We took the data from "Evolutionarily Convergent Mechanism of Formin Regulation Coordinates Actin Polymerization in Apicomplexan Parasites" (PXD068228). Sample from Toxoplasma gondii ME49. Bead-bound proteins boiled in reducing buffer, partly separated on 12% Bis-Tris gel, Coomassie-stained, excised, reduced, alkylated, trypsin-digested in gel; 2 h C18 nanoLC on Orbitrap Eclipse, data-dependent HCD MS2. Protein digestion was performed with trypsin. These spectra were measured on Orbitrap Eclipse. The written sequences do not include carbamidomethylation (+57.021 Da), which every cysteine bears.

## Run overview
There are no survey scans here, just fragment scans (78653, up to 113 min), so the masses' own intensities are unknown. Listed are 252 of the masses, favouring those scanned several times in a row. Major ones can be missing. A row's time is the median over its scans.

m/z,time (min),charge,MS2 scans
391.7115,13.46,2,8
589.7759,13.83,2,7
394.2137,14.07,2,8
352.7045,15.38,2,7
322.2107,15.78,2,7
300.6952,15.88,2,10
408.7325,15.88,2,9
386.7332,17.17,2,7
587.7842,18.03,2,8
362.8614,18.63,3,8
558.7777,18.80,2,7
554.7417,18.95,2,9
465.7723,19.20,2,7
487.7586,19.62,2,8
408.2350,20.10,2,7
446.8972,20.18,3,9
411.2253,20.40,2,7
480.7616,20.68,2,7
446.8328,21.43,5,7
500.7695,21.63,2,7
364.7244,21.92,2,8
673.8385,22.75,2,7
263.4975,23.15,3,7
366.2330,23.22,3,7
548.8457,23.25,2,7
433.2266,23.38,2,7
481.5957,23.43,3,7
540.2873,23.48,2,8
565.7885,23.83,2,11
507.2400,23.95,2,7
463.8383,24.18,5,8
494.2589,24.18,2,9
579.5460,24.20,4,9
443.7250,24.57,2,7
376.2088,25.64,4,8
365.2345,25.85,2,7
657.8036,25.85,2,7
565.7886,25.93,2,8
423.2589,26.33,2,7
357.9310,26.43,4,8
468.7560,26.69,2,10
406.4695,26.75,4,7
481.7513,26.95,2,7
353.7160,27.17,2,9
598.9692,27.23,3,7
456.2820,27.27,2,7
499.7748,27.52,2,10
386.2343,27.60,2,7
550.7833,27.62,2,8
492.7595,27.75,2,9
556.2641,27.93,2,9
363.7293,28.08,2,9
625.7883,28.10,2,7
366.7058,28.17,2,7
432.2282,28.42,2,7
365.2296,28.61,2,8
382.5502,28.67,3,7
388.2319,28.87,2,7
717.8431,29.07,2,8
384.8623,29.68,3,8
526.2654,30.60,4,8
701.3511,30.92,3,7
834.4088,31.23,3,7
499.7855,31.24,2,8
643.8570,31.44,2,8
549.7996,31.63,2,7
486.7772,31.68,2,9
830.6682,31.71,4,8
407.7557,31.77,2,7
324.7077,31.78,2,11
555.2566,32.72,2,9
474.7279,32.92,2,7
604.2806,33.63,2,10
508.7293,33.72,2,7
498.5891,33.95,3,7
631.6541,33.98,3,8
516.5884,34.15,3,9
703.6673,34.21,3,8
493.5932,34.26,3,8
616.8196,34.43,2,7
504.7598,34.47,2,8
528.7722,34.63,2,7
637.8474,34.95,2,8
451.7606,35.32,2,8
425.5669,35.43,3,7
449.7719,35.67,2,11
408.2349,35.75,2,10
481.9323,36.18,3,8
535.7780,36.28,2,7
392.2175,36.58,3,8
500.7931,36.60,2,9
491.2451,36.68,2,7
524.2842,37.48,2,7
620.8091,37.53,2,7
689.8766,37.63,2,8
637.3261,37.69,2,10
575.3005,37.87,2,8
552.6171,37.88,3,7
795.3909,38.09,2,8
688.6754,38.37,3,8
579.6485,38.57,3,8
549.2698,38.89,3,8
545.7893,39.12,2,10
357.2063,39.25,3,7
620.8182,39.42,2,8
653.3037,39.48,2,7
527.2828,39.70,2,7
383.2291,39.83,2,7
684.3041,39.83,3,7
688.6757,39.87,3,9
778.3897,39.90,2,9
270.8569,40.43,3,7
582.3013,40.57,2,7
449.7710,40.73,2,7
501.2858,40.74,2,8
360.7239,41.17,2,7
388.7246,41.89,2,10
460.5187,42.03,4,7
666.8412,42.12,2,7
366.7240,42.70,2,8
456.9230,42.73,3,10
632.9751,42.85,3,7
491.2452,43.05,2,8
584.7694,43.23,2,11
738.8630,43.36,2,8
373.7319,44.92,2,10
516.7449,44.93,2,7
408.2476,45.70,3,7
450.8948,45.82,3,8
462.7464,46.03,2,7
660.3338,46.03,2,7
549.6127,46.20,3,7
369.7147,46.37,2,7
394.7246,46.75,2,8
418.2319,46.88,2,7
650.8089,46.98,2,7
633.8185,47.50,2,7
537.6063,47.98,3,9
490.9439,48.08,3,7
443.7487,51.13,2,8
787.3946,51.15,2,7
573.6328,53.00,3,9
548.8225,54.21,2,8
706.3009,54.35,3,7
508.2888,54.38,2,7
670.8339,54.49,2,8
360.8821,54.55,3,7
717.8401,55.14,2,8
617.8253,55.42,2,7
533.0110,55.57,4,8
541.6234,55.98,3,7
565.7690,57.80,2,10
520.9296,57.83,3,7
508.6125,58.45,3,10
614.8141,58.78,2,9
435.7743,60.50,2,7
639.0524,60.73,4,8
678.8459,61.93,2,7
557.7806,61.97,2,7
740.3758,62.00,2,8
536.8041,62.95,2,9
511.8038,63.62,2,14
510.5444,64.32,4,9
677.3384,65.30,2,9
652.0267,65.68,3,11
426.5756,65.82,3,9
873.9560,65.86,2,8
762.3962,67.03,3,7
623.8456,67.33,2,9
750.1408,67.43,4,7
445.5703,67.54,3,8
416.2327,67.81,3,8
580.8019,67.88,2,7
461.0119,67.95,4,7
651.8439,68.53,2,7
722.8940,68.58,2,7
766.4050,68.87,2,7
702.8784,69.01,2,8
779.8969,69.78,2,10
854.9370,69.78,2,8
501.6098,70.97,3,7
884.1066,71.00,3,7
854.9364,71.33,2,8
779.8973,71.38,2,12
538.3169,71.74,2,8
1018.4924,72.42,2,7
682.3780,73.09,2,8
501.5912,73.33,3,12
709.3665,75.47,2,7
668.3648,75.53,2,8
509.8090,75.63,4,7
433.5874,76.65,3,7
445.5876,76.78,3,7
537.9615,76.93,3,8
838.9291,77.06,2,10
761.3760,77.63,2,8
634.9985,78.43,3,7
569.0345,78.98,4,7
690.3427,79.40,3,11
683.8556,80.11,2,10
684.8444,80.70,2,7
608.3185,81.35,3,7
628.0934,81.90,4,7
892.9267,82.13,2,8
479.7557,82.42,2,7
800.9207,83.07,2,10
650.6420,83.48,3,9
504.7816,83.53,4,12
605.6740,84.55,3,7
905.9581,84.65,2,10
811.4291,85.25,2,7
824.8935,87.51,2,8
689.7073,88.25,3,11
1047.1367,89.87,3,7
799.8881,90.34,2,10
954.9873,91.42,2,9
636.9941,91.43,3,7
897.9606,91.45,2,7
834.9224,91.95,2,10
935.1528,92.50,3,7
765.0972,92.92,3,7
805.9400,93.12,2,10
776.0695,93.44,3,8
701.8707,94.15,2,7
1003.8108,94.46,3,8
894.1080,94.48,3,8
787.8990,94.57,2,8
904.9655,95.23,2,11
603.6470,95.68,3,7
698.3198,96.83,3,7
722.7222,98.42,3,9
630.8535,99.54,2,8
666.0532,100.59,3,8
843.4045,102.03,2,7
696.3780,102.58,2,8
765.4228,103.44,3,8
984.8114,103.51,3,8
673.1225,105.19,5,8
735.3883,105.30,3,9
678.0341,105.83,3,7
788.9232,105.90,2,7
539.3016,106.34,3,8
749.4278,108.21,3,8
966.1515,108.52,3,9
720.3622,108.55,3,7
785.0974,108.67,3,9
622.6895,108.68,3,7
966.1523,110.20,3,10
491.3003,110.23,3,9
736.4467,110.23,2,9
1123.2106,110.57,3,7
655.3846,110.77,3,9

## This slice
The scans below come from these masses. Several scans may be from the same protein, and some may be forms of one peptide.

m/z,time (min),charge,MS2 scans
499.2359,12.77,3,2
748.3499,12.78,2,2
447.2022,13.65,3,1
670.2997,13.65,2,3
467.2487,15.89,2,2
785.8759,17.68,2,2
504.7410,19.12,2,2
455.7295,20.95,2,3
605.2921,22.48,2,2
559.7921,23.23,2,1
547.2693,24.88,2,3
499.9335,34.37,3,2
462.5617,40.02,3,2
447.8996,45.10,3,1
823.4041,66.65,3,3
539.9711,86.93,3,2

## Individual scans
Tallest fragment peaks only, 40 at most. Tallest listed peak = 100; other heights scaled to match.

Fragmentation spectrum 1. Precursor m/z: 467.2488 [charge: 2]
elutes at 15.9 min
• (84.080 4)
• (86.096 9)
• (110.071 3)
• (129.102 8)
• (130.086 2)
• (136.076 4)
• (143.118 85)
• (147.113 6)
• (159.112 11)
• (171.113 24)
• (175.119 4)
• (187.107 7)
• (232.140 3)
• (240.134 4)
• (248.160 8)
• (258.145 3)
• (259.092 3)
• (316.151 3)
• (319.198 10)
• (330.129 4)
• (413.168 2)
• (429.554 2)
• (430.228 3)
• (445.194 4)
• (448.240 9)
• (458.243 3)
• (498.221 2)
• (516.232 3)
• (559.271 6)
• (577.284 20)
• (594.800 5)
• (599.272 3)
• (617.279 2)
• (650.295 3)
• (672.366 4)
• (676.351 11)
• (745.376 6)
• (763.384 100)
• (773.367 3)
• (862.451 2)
Fragment assignments:
ion	m/z
y1+	147.113
y2+	248.160
y3+	319.198
y4+	448.240
y5+	577.284
y6+	676.351
y7+	763.384
y8+	862.451
b2+	171.113
b3+	258.145
y1-H2O+	129.102
y1-NH3+	130.086
y4-H2O+	430.228
y5-H2O+	559.271
y7-H2O+	745.376
b3-H2O+	240.134
a2+	143.118
precursor-H2O++	458.243
int VS-CO	159.112
int VS	187.107
int EE	259.092
int SVE	316.151
int EEA	330.129
int SVEE	445.194
K-NH3 immonium	84.080
Rank 1: AVSVEEATK
P(correct): 99%
Could also be: nothing close
Protein: Rab11 (rab11, Q7Z160)

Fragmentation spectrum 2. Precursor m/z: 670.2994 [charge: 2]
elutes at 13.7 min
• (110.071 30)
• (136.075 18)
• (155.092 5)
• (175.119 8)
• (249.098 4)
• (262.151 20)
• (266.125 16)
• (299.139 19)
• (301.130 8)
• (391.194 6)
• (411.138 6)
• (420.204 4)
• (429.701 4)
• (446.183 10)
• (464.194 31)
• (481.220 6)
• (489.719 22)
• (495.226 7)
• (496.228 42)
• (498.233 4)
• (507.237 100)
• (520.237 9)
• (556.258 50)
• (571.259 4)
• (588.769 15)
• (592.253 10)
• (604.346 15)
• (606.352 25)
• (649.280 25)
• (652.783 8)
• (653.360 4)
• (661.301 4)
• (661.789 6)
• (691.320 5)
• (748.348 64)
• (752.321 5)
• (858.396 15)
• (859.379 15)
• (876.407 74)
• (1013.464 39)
Fragment assignments:
ion	m/z
y1+	175.119
y2+	262.151
y3+	391.194
y4+	520.237
y5+	649.280
y6+	748.348
y7+	876.407
y8+	1013.464
y8++	507.237
y9++	588.769
b3+	464.194
b4+	592.253
b5+	691.320
y7-H2O+	858.396
y7-NH3+	859.379
y7-H2O++	429.701
y8-H2O++	498.233
b3-H2O+	446.183
a2+	299.139
precursor-H2O++	661.301
precursor-NH3++	661.789
int HQ	266.125
int YH	301.130
H immonium	110.071
Y immonium	136.075
Rank 1: YYHQVEEESR
P(correct): 99%
Could also be: nothing close
Protein: Transmembrane protein (TGME49_247440, S8ERT0)

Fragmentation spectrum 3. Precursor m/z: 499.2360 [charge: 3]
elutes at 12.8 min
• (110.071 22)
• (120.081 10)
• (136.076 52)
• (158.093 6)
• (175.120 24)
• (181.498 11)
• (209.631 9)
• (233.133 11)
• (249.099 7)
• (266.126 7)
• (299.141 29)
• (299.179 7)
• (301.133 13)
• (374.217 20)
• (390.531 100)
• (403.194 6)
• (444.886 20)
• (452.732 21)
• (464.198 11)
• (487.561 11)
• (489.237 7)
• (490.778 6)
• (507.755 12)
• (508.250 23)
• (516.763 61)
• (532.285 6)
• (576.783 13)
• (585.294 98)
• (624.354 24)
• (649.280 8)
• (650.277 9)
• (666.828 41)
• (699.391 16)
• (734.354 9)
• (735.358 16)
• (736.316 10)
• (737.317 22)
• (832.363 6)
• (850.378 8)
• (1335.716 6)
Relative to scan 2, the neutral mass is about 156.10 Da heavier. Shared peaks include that scan's b3+ and y1+. Shifted by that mass, divided by the ion's charge: that scan's y8++ to 585.294 (y9++ here), y9++ to 666.828 (y10++ here).
Fragment assignments:
ion	m/z
y1+	175.120
y3++	209.631
y6++	403.194
y7++	452.732
y8++	516.763
y9++	585.294
y9+++	390.531
y10++	666.828
y10+++	444.886
b3+	464.198
y1-NH3+	158.093
y8-H2O++	507.755
y8-NH3++	508.250
y9-NH3++	576.783
a2+	299.141
int HQ	266.126
int YH	301.133
H immonium	110.071
Y immonium	136.076
Rank 1: YYHQVEEESRR
P(correct): 99%
Could also be: nothing close
Protein: Transmembrane protein (TGME49_247440, S8ERT0)

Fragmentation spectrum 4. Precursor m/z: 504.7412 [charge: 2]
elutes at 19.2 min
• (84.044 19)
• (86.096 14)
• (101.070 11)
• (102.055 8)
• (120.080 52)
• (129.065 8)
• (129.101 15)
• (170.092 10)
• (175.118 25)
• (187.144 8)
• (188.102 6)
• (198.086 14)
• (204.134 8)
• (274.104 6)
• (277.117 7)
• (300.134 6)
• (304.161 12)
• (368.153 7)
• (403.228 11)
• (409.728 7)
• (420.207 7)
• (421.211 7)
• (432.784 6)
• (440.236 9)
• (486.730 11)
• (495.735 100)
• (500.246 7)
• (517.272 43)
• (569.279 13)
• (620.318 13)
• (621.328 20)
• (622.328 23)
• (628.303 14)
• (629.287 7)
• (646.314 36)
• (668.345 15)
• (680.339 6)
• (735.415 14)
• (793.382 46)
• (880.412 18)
Fragment assignments:
ion	m/z
y1+	175.118
y2+	304.161
y3+	403.228
y4+	517.272
y5+	646.314
y6+	793.382
y7+	880.412
y4-NH3+	500.246
y5-H2O+	628.303
y5-NH3+	629.287
b2-H2O+	198.086
a1+	101.070
a2+	188.102
precursor-H2O++	495.735
int FE	277.117
E-H2O immonium	84.044
E immonium	102.055
F immonium	120.080
Rank 1: QSFENVER
P(correct): 99%
Could also be: nothing close
Protein: Rab11 (rab11, Q7Z160)

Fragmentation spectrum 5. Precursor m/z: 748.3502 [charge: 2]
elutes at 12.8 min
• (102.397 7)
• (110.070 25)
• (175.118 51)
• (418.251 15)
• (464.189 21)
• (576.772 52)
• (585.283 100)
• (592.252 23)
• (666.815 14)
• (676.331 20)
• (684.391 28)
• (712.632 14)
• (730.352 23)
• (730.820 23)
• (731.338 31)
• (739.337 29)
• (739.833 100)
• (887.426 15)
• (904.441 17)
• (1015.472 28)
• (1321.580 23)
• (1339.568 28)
The same neutral mass as scan 3, at another charge and at about the same time. The peaks in common include that scan's b3+, y1+, y9++ and y10++.
Fragment assignments:
ion	m/z
y1+	175.118
y3+	418.251
y5+	676.331
y7+	904.441
y9++	585.283
y10++	666.815
b3+	464.189
b4+	592.252
b10+	1321.580
y7-NH3+	887.426
y8-NH3+	1015.472
y9-NH3++	576.772
precursor-H2O++	739.337
precursor-NH3++	739.833
H immonium	110.070
Rank 1: YYHQVEEESRR
P(correct): 99%
Could also be: nothing close
Protein: Transmembrane protein (TGME49_247440, S8ERT0)

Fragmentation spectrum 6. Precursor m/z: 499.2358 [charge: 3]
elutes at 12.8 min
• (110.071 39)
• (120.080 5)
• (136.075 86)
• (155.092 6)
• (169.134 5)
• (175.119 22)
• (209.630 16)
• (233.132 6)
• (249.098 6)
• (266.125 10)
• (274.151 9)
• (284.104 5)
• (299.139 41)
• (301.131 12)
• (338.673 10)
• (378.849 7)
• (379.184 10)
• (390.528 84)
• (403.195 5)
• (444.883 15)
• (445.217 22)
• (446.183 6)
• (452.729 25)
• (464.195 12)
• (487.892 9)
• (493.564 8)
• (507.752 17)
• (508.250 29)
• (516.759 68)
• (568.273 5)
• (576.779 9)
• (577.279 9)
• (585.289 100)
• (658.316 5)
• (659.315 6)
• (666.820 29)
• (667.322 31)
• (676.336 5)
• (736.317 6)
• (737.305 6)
The same neutral mass as scan 5, at another charge and at about the same time. Recurring here: scan 5's b3+, y1+, y5+, y9++ and y10++.
Fragment assignments:
ion	m/z
y1+	175.119
y3++	209.630
y4++	274.151
y5+	676.336
y5++	338.673
y6++	403.195
y7++	452.729
y8++	516.759
y9++	585.289
y9+++	390.528
y10++	666.820
y10+++	444.883
b3+	464.195
y5-NH3+	659.315
y8-H2O++	507.752
y8-NH3++	508.250
y9-NH3++	576.779
b3-H2O+	446.183
a2+	299.139
precursor-NH3+++	493.564
int HQ	266.125
int YH	301.131
H immonium	110.071
Y immonium	136.075
y10+++ isotope	445.217
y9-NH3++ isotope	577.279
y10++ isotope	667.322
Rank 1: YYHQVEEESRR
P(correct): 99%
Could also be: nothing close
Protein: Transmembrane protein (TGME49_247440, S8ERT0)

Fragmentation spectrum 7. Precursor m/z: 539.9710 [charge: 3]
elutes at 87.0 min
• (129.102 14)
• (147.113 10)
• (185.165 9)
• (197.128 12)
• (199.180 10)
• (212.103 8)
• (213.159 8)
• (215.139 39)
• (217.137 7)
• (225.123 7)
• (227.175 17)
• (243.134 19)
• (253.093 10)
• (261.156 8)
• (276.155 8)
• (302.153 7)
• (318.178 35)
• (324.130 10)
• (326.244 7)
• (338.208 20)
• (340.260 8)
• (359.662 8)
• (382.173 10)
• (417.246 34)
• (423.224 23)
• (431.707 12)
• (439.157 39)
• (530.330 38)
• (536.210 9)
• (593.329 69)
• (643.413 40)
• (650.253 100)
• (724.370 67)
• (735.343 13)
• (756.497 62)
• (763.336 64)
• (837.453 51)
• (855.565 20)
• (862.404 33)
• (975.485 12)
Fragment assignments:
ion	m/z
y1+	147.113
y2+	261.156
y3+	318.178
y4+	417.246
y5+	530.330
y6+	643.413
y7+	756.497
y8+	855.565
b2+	253.093
b3+	324.130
b4+	439.157
b5+	536.210
b6+	650.253
b7+	763.336
b7++	382.173
b8+	862.404
b8++	431.707
b9+	975.485
y1-H2O+	129.102
a7+	735.343
int IV-CO	185.165
int IL-CO	199.180
int PN	212.103
int IV	213.159
int IL	227.175
int IVI	326.244
int ILL	340.260
Rank 1: DHADPNIVILLVGNK
P(correct): 99%
Could also be: nothing close
Protein: Rab11 (rab11, Q7Z160)
Further peaks fit a co-eluting peptide: ELLMGIFEK/2 at m/z 540.29, with b2+ 243.134, y2+ 276.155, y3+ 423.224, y5+ 593.329, y6+ 724.370, y7+ 837.453

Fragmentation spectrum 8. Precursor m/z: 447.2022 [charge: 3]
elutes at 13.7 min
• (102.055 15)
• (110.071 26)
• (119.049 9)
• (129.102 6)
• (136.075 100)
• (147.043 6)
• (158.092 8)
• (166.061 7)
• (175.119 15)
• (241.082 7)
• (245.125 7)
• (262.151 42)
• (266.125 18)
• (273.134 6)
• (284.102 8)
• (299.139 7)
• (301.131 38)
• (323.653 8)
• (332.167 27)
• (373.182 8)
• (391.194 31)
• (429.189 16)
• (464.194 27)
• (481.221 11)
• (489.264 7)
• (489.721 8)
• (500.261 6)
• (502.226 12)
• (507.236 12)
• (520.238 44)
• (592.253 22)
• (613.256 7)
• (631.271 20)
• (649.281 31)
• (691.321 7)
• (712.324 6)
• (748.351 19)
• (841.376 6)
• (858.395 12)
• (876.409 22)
Same neutral mass as scan 2, in a different charge state and at about the same time. Shared peaks include that scan's y1+, y2+, y3+, y4+, y5+, y6+, y7+ and y8++.
Fragment assignments:
ion	m/z
y1+	175.119
y2+	262.151
y3+	391.194
y4+	520.238
y5+	649.281
y6+	748.351
y7+	876.409
y8++	507.236
b3+	464.194
b4+	592.253
b5+	691.321
y1-NH3+	158.092
y2-NH3+	245.125
y3-H2O+	373.182
y4-H2O+	502.226
y5-H2O+	631.271
y7-H2O+	858.395
a2+	299.139
int HQ	266.125
int YH-CO	273.134
int YH	301.131
int YHQ	429.189
E immonium	102.055
H immonium	110.071
Y immonium	136.075
Rank 1: YYHQVEEESR
P(correct): 99%
Could also be: nothing close
Protein: Transmembrane protein (TGME49_247440, S8ERT0)

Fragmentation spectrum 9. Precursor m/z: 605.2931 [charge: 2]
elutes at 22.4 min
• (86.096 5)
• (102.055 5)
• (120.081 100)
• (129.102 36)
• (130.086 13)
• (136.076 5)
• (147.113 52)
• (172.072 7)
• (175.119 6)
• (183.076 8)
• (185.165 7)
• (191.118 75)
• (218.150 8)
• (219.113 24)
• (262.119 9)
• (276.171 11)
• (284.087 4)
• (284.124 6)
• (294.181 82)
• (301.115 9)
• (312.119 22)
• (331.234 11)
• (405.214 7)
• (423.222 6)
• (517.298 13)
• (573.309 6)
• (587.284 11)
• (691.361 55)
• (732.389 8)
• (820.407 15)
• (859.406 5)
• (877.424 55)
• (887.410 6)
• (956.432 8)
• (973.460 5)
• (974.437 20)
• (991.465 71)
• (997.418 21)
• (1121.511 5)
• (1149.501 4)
Fragment assignments:
ion	m/z
y1+	147.113
y2+	218.150
y3+	331.234
y5+	517.298
y7+	691.361
y8+	820.407
y9+	877.424
y10+	991.465
b2+	219.113
y1-H2O+	129.102
y1-NH3+	130.086
y10-H2O+	973.460
y11-NH3+	1121.511
a2+	191.118
int NG	172.072
int FN	262.119
int NGE	301.115
L/I immonium	86.096
E immonium	102.055
F immonium	120.081
Rank 1: AFNGESSGELAK
P(correct): 99%
Could also be: nothing close
Protein: Transmembrane protein (TGME49_247440, S8ERT0)

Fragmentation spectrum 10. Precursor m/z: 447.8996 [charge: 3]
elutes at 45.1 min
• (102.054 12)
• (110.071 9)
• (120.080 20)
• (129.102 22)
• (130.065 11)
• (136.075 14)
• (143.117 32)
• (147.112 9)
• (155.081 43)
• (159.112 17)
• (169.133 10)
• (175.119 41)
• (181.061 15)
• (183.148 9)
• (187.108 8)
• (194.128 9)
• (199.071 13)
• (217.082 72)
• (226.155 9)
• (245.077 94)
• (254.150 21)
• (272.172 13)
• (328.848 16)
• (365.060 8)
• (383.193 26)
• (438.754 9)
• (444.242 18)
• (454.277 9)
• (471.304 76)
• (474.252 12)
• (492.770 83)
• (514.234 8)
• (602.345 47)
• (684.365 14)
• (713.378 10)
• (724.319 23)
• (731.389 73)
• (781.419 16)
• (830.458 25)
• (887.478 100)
Fragment assignments:
ion	m/z
y1+	175.119
y4+	471.304
y5+	602.345
y6+	731.389
y7+	830.458
y8+	887.478
y8++	444.242
y9++	492.770
y9+++	328.848
b2+	245.077
y4-NH3+	454.277
y6-H2O+	713.378
a2+	217.082
int PG	155.081
int PGV	254.150
int PGVE	383.193
int PGVEM	514.234
E immonium	102.054
Rank 1: DEIPGVEMPAKR
P(correct): 99%
Could also be: nothing close
Protein: Transmembrane protein (TGME49_247440, S8ERT0)

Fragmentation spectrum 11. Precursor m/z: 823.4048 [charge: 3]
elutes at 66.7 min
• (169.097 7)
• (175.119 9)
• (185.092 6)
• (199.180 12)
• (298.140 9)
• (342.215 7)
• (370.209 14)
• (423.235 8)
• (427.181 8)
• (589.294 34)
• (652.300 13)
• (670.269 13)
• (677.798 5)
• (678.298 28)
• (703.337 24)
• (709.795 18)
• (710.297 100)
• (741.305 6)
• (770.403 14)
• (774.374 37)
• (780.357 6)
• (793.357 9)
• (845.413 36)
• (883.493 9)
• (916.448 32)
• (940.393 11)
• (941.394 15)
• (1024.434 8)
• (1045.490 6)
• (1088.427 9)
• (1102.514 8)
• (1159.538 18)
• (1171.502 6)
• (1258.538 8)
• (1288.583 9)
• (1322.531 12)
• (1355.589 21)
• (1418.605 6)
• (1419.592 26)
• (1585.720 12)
Fragment assignments:
ion	m/z
y1+	175.119
y5+	589.294
y6+	703.337
y7+	774.374
y8+	845.413
y9+	916.448
y10+	1045.490
y11+	1102.514
y12+	1159.538
y13+	1288.583
y16+	1585.720
y16++	793.357
b5+	370.209
b9+	770.403
b10+	883.493
a5+	342.215
int PA	169.097
int PAE	298.140
int PAEE	427.181
Rank 1: AAAGVISAEIPAEEGGEAAANPTSER
P(correct): 99%
Could also be: nothing close
Protein: Transmembrane protein (TGME49_247440, S8ERT0)

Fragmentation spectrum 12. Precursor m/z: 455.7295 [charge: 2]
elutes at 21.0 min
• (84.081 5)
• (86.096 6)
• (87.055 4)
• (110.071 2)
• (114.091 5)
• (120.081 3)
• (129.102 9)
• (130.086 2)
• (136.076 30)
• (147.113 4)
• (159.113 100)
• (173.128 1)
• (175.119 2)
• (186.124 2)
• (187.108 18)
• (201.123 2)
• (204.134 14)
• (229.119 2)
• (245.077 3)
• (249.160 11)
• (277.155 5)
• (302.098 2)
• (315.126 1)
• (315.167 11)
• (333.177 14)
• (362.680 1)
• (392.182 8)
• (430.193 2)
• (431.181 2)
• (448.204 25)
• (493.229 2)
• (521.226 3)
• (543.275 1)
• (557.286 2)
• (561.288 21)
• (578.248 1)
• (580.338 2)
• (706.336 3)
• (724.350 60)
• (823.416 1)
Fragment assignments:
ion	m/z
y1+	147.113
y2+	204.134
y3+	333.177
y4+	448.204
y5+	561.288
y6+	724.350
y6++	362.680
y7+	823.416
b2+	187.108
y1-H2O+	129.102
y1-NH3+	130.086
y2-H2O+	186.124
y3-H2O+	315.167
y4-H2O+	430.193
y4-NH3+	431.181
y5-H2O+	543.275
y6-H2O+	706.336
a2+	159.113
int LD-CO	201.123
int LD	229.119
int DE	245.077
int YL-CO	249.160
int YL	277.155
int DEG	302.098
int YLD	392.182
int YLDE	521.226
K-NH3 immonium	84.081
L/I immonium	86.096
Y immonium	136.076
Rank 1: SVYLDEGK
P(correct): 99%
Could also be: nothing close
Protein: Rab11 (rab11, Q7Z160)

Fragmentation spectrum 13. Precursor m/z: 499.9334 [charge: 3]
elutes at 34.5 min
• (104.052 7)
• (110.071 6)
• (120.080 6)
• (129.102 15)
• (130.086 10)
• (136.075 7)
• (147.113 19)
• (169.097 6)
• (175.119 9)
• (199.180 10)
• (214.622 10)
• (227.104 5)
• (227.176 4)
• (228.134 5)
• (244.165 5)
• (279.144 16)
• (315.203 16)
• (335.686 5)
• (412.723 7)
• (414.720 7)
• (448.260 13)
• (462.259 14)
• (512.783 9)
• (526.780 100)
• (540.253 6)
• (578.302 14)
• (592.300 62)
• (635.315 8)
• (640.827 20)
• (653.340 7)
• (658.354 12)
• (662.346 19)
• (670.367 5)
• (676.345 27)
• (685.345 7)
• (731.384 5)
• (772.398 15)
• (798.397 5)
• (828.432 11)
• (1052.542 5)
Fragment assignments:
ion	m/z
y1+	147.113
y3+	315.203
y7+	731.384
y8+	828.432
y8++	414.720
b3++	214.622
b4++	279.144
b5+	670.367
b5++	335.686
b7++	412.723
b8++	462.259
b9+	1052.542
b9++	526.780
b10++	592.300
b11++	640.827
b12++	676.345
y1-H2O+	129.102
y1-NH3+	130.086
y12-H2O++	662.346
b4-NH3+	540.253
b5-NH3+	653.340
int PA	169.097
M immonium	104.052
Rank 1: RRDEIPGVEMPAK
P(correct): 99%
Could also be: nothing close
Protein: Transmembrane protein (TGME49_247440, S8ERT0)

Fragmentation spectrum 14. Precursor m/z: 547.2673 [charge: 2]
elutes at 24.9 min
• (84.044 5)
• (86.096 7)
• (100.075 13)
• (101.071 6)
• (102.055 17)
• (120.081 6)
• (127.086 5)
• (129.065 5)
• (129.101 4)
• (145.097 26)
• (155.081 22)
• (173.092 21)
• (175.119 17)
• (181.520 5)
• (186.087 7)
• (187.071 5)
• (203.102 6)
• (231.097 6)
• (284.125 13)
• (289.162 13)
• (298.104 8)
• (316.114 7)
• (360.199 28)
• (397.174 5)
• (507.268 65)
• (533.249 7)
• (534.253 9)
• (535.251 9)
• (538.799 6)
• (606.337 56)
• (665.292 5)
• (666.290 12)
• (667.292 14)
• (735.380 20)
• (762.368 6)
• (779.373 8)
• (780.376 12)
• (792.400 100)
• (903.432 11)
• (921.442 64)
Fragment assignments:
ion	m/z
y1+	175.119
y3+	289.162
y4+	360.199
y5+	507.268
y6+	606.337
y7+	735.380
y8+	792.400
y9+	921.442
b2+	173.092
y9-H2O+	903.432
b2-H2O+	155.081
b3-H2O+	284.125
a2+	145.097
int AG-CO	101.071
int AG	129.065
int AGG	186.087
int EG	187.071
int TE-CO	203.102
int TE	231.097
int EGE-H2O	298.104
int EGE	316.114
E-H2O immonium	84.044
E immonium	102.055
F immonium	120.081
Rank 1: ATEGEVFAGGR
P(correct): 99%
Could also be: nothing close
Protein: Transmembrane protein (TGME49_247440, S8ERT0)

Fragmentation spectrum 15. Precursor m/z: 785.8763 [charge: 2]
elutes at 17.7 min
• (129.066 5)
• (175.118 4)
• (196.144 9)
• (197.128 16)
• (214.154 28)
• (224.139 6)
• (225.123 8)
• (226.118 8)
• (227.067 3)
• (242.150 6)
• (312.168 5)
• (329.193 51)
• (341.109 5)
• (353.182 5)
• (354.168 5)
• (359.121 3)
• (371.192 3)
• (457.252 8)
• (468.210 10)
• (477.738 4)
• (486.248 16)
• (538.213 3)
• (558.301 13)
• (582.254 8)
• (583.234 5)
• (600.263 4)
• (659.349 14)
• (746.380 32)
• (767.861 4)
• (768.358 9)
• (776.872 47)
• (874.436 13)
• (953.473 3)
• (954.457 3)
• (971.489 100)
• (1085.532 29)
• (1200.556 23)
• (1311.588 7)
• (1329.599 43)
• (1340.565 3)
Fragment assignments:
ion	m/z
y1+	175.118
y3+	329.193
y4+	457.252
y5+	558.301
y6+	659.349
y7+	746.380
y8+	874.436
y9+	971.489
y9++	486.248
y10+	1085.532
y11+	1200.556
y12+	1329.599
b2+	242.150
b3+	371.192
b5+	600.263
y3-NH3+	312.168
y9-H2O+	953.473
y9-NH3+	954.457
y9-NH3++	477.738
y12-H2O+	1311.588
b2-H2O+	224.139
b2-NH3+	225.123
b3-H2O+	353.182
b3-NH3+	354.168
b4-H2O+	468.210
b5-H2O+	582.254
b5-NH3+	583.234
a2+	214.154
precursor-H2O++	776.872
int PQ	226.118
int EDN-H2O	341.109
int EDN	359.121
Rank 1: QIEDNPQSTTQPGR
P(correct): 99%
Could also be: nothing close
Protein: Rab11 (rab11, Q7Z160)

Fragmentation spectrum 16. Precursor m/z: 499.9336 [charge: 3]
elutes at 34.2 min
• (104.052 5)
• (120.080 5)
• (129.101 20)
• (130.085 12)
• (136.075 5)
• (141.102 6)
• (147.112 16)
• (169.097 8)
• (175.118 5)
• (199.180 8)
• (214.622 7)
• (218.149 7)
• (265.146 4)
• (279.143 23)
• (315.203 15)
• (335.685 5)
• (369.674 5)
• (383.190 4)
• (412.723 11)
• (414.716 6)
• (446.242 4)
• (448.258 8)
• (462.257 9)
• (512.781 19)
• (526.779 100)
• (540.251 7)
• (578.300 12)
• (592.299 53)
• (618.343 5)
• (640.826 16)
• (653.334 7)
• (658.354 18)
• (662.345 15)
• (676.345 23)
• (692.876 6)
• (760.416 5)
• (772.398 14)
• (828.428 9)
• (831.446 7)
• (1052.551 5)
The same precursor as scan 13 and at about the same time. The peaks in common include scan 13's b9++, b10++, b11++, b12++, y1+, y3+, y8+ and y8++.
Fragment assignments:
ion	m/z
y1+	147.112
y2+	218.149
y3+	315.203
y4+	446.242
y8+	828.428
y8++	414.716
b3++	214.622
b4++	279.143
b5++	335.685
b7++	412.723
b8++	462.257
b9+	1052.551
b9++	526.779
b10++	592.299
b11++	640.826
b12++	676.345
y1-H2O+	129.101
y1-NH3+	130.085
y12-H2O++	662.345
b4-NH3+	540.251
b5-NH3+	653.334
int PA-CO	141.102
int PA	169.097
int PGVE	383.190
M immonium	104.052
Rank 1: RRDEIPGVEMPAK
P(correct): 99%
Could also be: nothing close
Protein: Transmembrane protein (TGME49_247440, S8ERT0)

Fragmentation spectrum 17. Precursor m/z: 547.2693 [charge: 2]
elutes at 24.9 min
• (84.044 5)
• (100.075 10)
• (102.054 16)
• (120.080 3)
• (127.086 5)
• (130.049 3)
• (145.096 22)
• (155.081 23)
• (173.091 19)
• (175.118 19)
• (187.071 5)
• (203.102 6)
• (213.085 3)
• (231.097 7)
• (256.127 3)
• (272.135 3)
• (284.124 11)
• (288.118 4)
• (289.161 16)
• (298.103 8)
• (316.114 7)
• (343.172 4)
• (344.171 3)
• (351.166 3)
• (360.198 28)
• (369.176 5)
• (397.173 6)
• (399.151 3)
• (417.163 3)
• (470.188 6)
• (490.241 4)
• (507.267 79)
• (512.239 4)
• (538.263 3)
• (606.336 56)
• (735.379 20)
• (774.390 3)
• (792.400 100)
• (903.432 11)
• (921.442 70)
The same precursor as scan 14 and at about the same time. Recurring here: scan 14's y1+, y3+, y4+, y5+, y6+, y7+, y8+ and y9+.
Fragment assignments:
ion	m/z
y1+	175.118
y3+	289.161
y4+	360.198
y5+	507.267
y6+	606.336
y7+	735.379
y8+	792.400
y9+	921.442
b2+	173.091
y3-NH3+	272.135
y4-NH3+	343.172
y5-NH3+	490.241
y8-H2O+	774.390
y9-H2O+	903.432
b2-H2O+	155.081
b3-H2O+	284.124
b5-H2O+	470.188
a2+	145.096
precursor-H2O++	538.263
int EG	187.071
int TE-CO	203.102
int TE-H2O	213.085
int TE	231.097
int TEG	288.118
int EGE-H2O	298.103
int EGE	316.114
int TEGE	417.163
E-H2O immonium	84.044
E immonium	102.054
F immonium	120.080
Rank 1: ATEGEVFAGGR
P(correct): 99%
Could also be: nothing close
Protein: Transmembrane protein (TGME49_247440, S8ERT0)

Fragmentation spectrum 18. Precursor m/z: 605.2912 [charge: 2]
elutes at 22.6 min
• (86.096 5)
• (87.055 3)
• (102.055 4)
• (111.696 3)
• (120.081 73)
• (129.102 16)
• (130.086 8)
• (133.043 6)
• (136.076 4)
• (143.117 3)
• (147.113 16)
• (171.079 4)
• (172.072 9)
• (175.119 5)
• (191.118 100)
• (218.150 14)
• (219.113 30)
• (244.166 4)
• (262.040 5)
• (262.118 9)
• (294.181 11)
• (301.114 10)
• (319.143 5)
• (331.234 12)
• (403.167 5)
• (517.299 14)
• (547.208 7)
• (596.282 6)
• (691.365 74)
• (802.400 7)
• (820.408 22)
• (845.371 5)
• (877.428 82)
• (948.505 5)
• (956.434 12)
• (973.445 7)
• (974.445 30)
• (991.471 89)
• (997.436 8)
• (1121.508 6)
The same precursor as scan 9 and at about the same time. Recurring here: scan 9's y1+, y2+, y3+, y5+, y7+, y8+, y9+ and y10+.
Fragment assignments:
ion	m/z
y1+	147.113
y2+	218.150
y3+	331.234
y5+	517.299
y7+	691.365
y8+	820.408
y9+	877.428
y10+	991.471
b2+	219.113
y1-H2O+	129.102
y1-NH3+	130.086
y8-H2O+	802.400
y10-NH3+	974.445
y11-NH3+	1121.508
a2+	191.118
precursor-H2O++	596.282
int NG	172.072
int FN	262.118
int NGE	301.114
int FNG	319.143
L/I immonium	86.096
N immonium	87.055
E immonium	102.055
F immonium	120.081
Rank 1: AFNGESSGELAK
P(correct): 99%
Could also be: nothing close
Protein: Transmembrane protein (TGME49_247440, S8ERT0)

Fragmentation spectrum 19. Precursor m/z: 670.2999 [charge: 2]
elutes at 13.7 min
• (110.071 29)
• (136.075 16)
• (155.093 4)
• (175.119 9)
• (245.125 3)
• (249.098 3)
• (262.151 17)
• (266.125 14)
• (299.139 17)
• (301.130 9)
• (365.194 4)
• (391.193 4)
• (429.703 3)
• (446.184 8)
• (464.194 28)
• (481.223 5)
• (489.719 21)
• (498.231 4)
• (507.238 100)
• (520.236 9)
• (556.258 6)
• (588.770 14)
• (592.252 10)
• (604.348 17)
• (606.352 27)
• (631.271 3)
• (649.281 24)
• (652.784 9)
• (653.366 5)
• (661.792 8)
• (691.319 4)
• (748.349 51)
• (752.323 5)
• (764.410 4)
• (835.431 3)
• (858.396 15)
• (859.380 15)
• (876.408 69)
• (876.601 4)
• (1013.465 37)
Same neutral mass as scan 8, in a different charge state and at about the same time. Recurring here: scan 8's y1+, y2+, y3+, y4+, y5+, y6+, y7+ and y8++.
Fragment assignments:
ion	m/z
y1+	175.119
y2+	262.151
y3+	391.193
y4+	520.236
y5+	649.281
y6+	748.349
y7+	876.408
y8+	1013.465
y8++	507.238
y9++	588.770
b3+	464.194
b4+	592.252
b5+	691.319
y2-NH3+	245.125
y5-H2O+	631.271
y7-H2O+	858.396
y7-NH3+	859.380
y7-H2O++	429.703
y8-H2O++	498.231
b3-H2O+	446.184
a2+	299.139
precursor-NH3++	661.792
int HQ	266.125
int YH	301.130
int HQV	365.194
H immonium	110.071
Y immonium	136.075
Rank 1: YYHQVEEESR
P(correct): 99%
Could also be: nothing close
Protein: Transmembrane protein (TGME49_247440, S8ERT0)

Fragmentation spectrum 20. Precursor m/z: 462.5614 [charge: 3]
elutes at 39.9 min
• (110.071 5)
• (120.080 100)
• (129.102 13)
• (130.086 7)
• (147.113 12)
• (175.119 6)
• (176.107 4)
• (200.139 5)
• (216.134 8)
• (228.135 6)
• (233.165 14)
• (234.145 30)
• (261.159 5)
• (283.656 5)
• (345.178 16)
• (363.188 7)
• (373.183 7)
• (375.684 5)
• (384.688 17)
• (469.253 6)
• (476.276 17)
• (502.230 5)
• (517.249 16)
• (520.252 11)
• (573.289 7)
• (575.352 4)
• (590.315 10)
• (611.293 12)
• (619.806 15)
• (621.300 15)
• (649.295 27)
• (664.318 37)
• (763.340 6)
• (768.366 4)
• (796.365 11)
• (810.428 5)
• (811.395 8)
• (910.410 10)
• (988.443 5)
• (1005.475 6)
Fragment assignments:
ion	m/z
y1+	147.113
y2+	234.145
y3+	363.188
y4+	476.276
y5+	590.315
y10++	619.806
b4+	520.252
b5+	649.295
b6+	796.365
b7+	910.410
y1-H2O+	129.102
y1-NH3+	130.086
y2-H2O+	216.134
y3-H2O+	345.178
y5-NH3+	573.289
y10-NH3++	611.293
b8-H2O+	1005.475
a5+	621.300
a6+	768.366
int NL-CO	200.139
int NL	228.135
int TRD	373.183
int TRDE	502.230
F immonium	120.080
Rank 1: FTRDEFNLESK
P(correct): 99%
Could also be: nothing close
Protein: Rab11 (rab11, Q7Z160)

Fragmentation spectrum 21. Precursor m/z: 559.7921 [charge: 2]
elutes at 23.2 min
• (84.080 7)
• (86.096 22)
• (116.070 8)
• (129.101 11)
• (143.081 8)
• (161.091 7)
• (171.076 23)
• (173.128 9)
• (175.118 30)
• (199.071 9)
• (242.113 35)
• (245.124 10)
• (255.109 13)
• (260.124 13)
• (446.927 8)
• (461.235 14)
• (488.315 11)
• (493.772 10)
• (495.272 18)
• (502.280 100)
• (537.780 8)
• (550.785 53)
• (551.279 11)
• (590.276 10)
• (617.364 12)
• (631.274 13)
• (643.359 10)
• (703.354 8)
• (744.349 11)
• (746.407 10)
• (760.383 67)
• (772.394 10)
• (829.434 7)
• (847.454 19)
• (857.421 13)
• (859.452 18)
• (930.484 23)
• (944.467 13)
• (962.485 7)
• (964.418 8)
Fragment assignments:
ion	m/z
y5+	461.235
y6+	590.276
y7+	703.354
y8+	760.383
y9+	859.452
y10+	930.484
b3+	260.124
y1-H2O+	129.101
b2-H2O+	171.076
b3-H2O+	242.113
a2+	161.091
precursor-H2O++	550.785
precursor-NH3++	551.279
int AA	143.081
K-NH3 immonium	84.080
L/I immonium	86.096
Rank 1: STAVGLEGAADK
P(correct): 90%
Could also be: nothing close
Protein: Transmembrane protein (TGME49_230705, S8F009)
Further peaks fit a co-eluting peptide: DRTEEILSR/2 at m/z 559.79, with y1+ 175.118, y4+ 488.315, y5+ 617.364, b6+ 744.349, y6+ 746.407, y7+ 847.454, b8+ 944.467

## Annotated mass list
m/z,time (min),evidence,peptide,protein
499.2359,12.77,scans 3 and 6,YYHQVEEESRR,Transmembrane protein (S8ERT0)
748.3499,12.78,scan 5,YYHQVEEESRR,Transmembrane protein (S8ERT0)
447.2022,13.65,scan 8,YYHQVEEESR,Transmembrane protein (S8ERT0)
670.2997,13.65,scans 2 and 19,YYHQVEEESR,Transmembrane protein (S8ERT0)
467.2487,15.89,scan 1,AVSVEEATK,rab11
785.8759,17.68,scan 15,QIEDNPQSTTQPGR,rab11
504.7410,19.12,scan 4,QSFENVER,rab11
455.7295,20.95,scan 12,SVYLDEGK,rab11
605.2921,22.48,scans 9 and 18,AFNGESSGELAK,Transmembrane protein (S8ERT0)
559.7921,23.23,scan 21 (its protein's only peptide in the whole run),STAVGLEGAADK,Transmembrane protein (S8F009) (rests on one peptide)
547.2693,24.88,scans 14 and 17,ATEGEVFAGGR,Transmembrane protein (S8ERT0)
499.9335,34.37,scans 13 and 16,RRDEIPGVEMPAK,Transmembrane protein (S8ERT0)
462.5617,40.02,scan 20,FTRDEFNLESK,rab11
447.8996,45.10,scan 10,DEIPGVEMPAKR,Transmembrane protein (S8ERT0)
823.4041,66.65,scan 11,AAAGVISAEIPAEEGGEAAANPTSER,Transmembrane protein (S8ERT0)
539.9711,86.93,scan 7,DHADPNIVILLVGNK,rab11

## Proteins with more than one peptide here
- Scans 1, 4, 7, 12, 15 and 20: 6 peptides of Rab11 (rab11, Q7Z160). These scans cover residues 31-41, 52-59, 98-105, 112-126, 134-142 and 181-194 of its 219 residues.
- Scans 2, 3, 5, 6, 8, 9, 10, 11, 13, 14, 16, 17, 18 and 19: 7 peptides of Transmembrane protein (TGME49_247440, S8ERT0). These scans cover residues 62-73, 79-115, 251-264 and 332-342 of its 378 residues.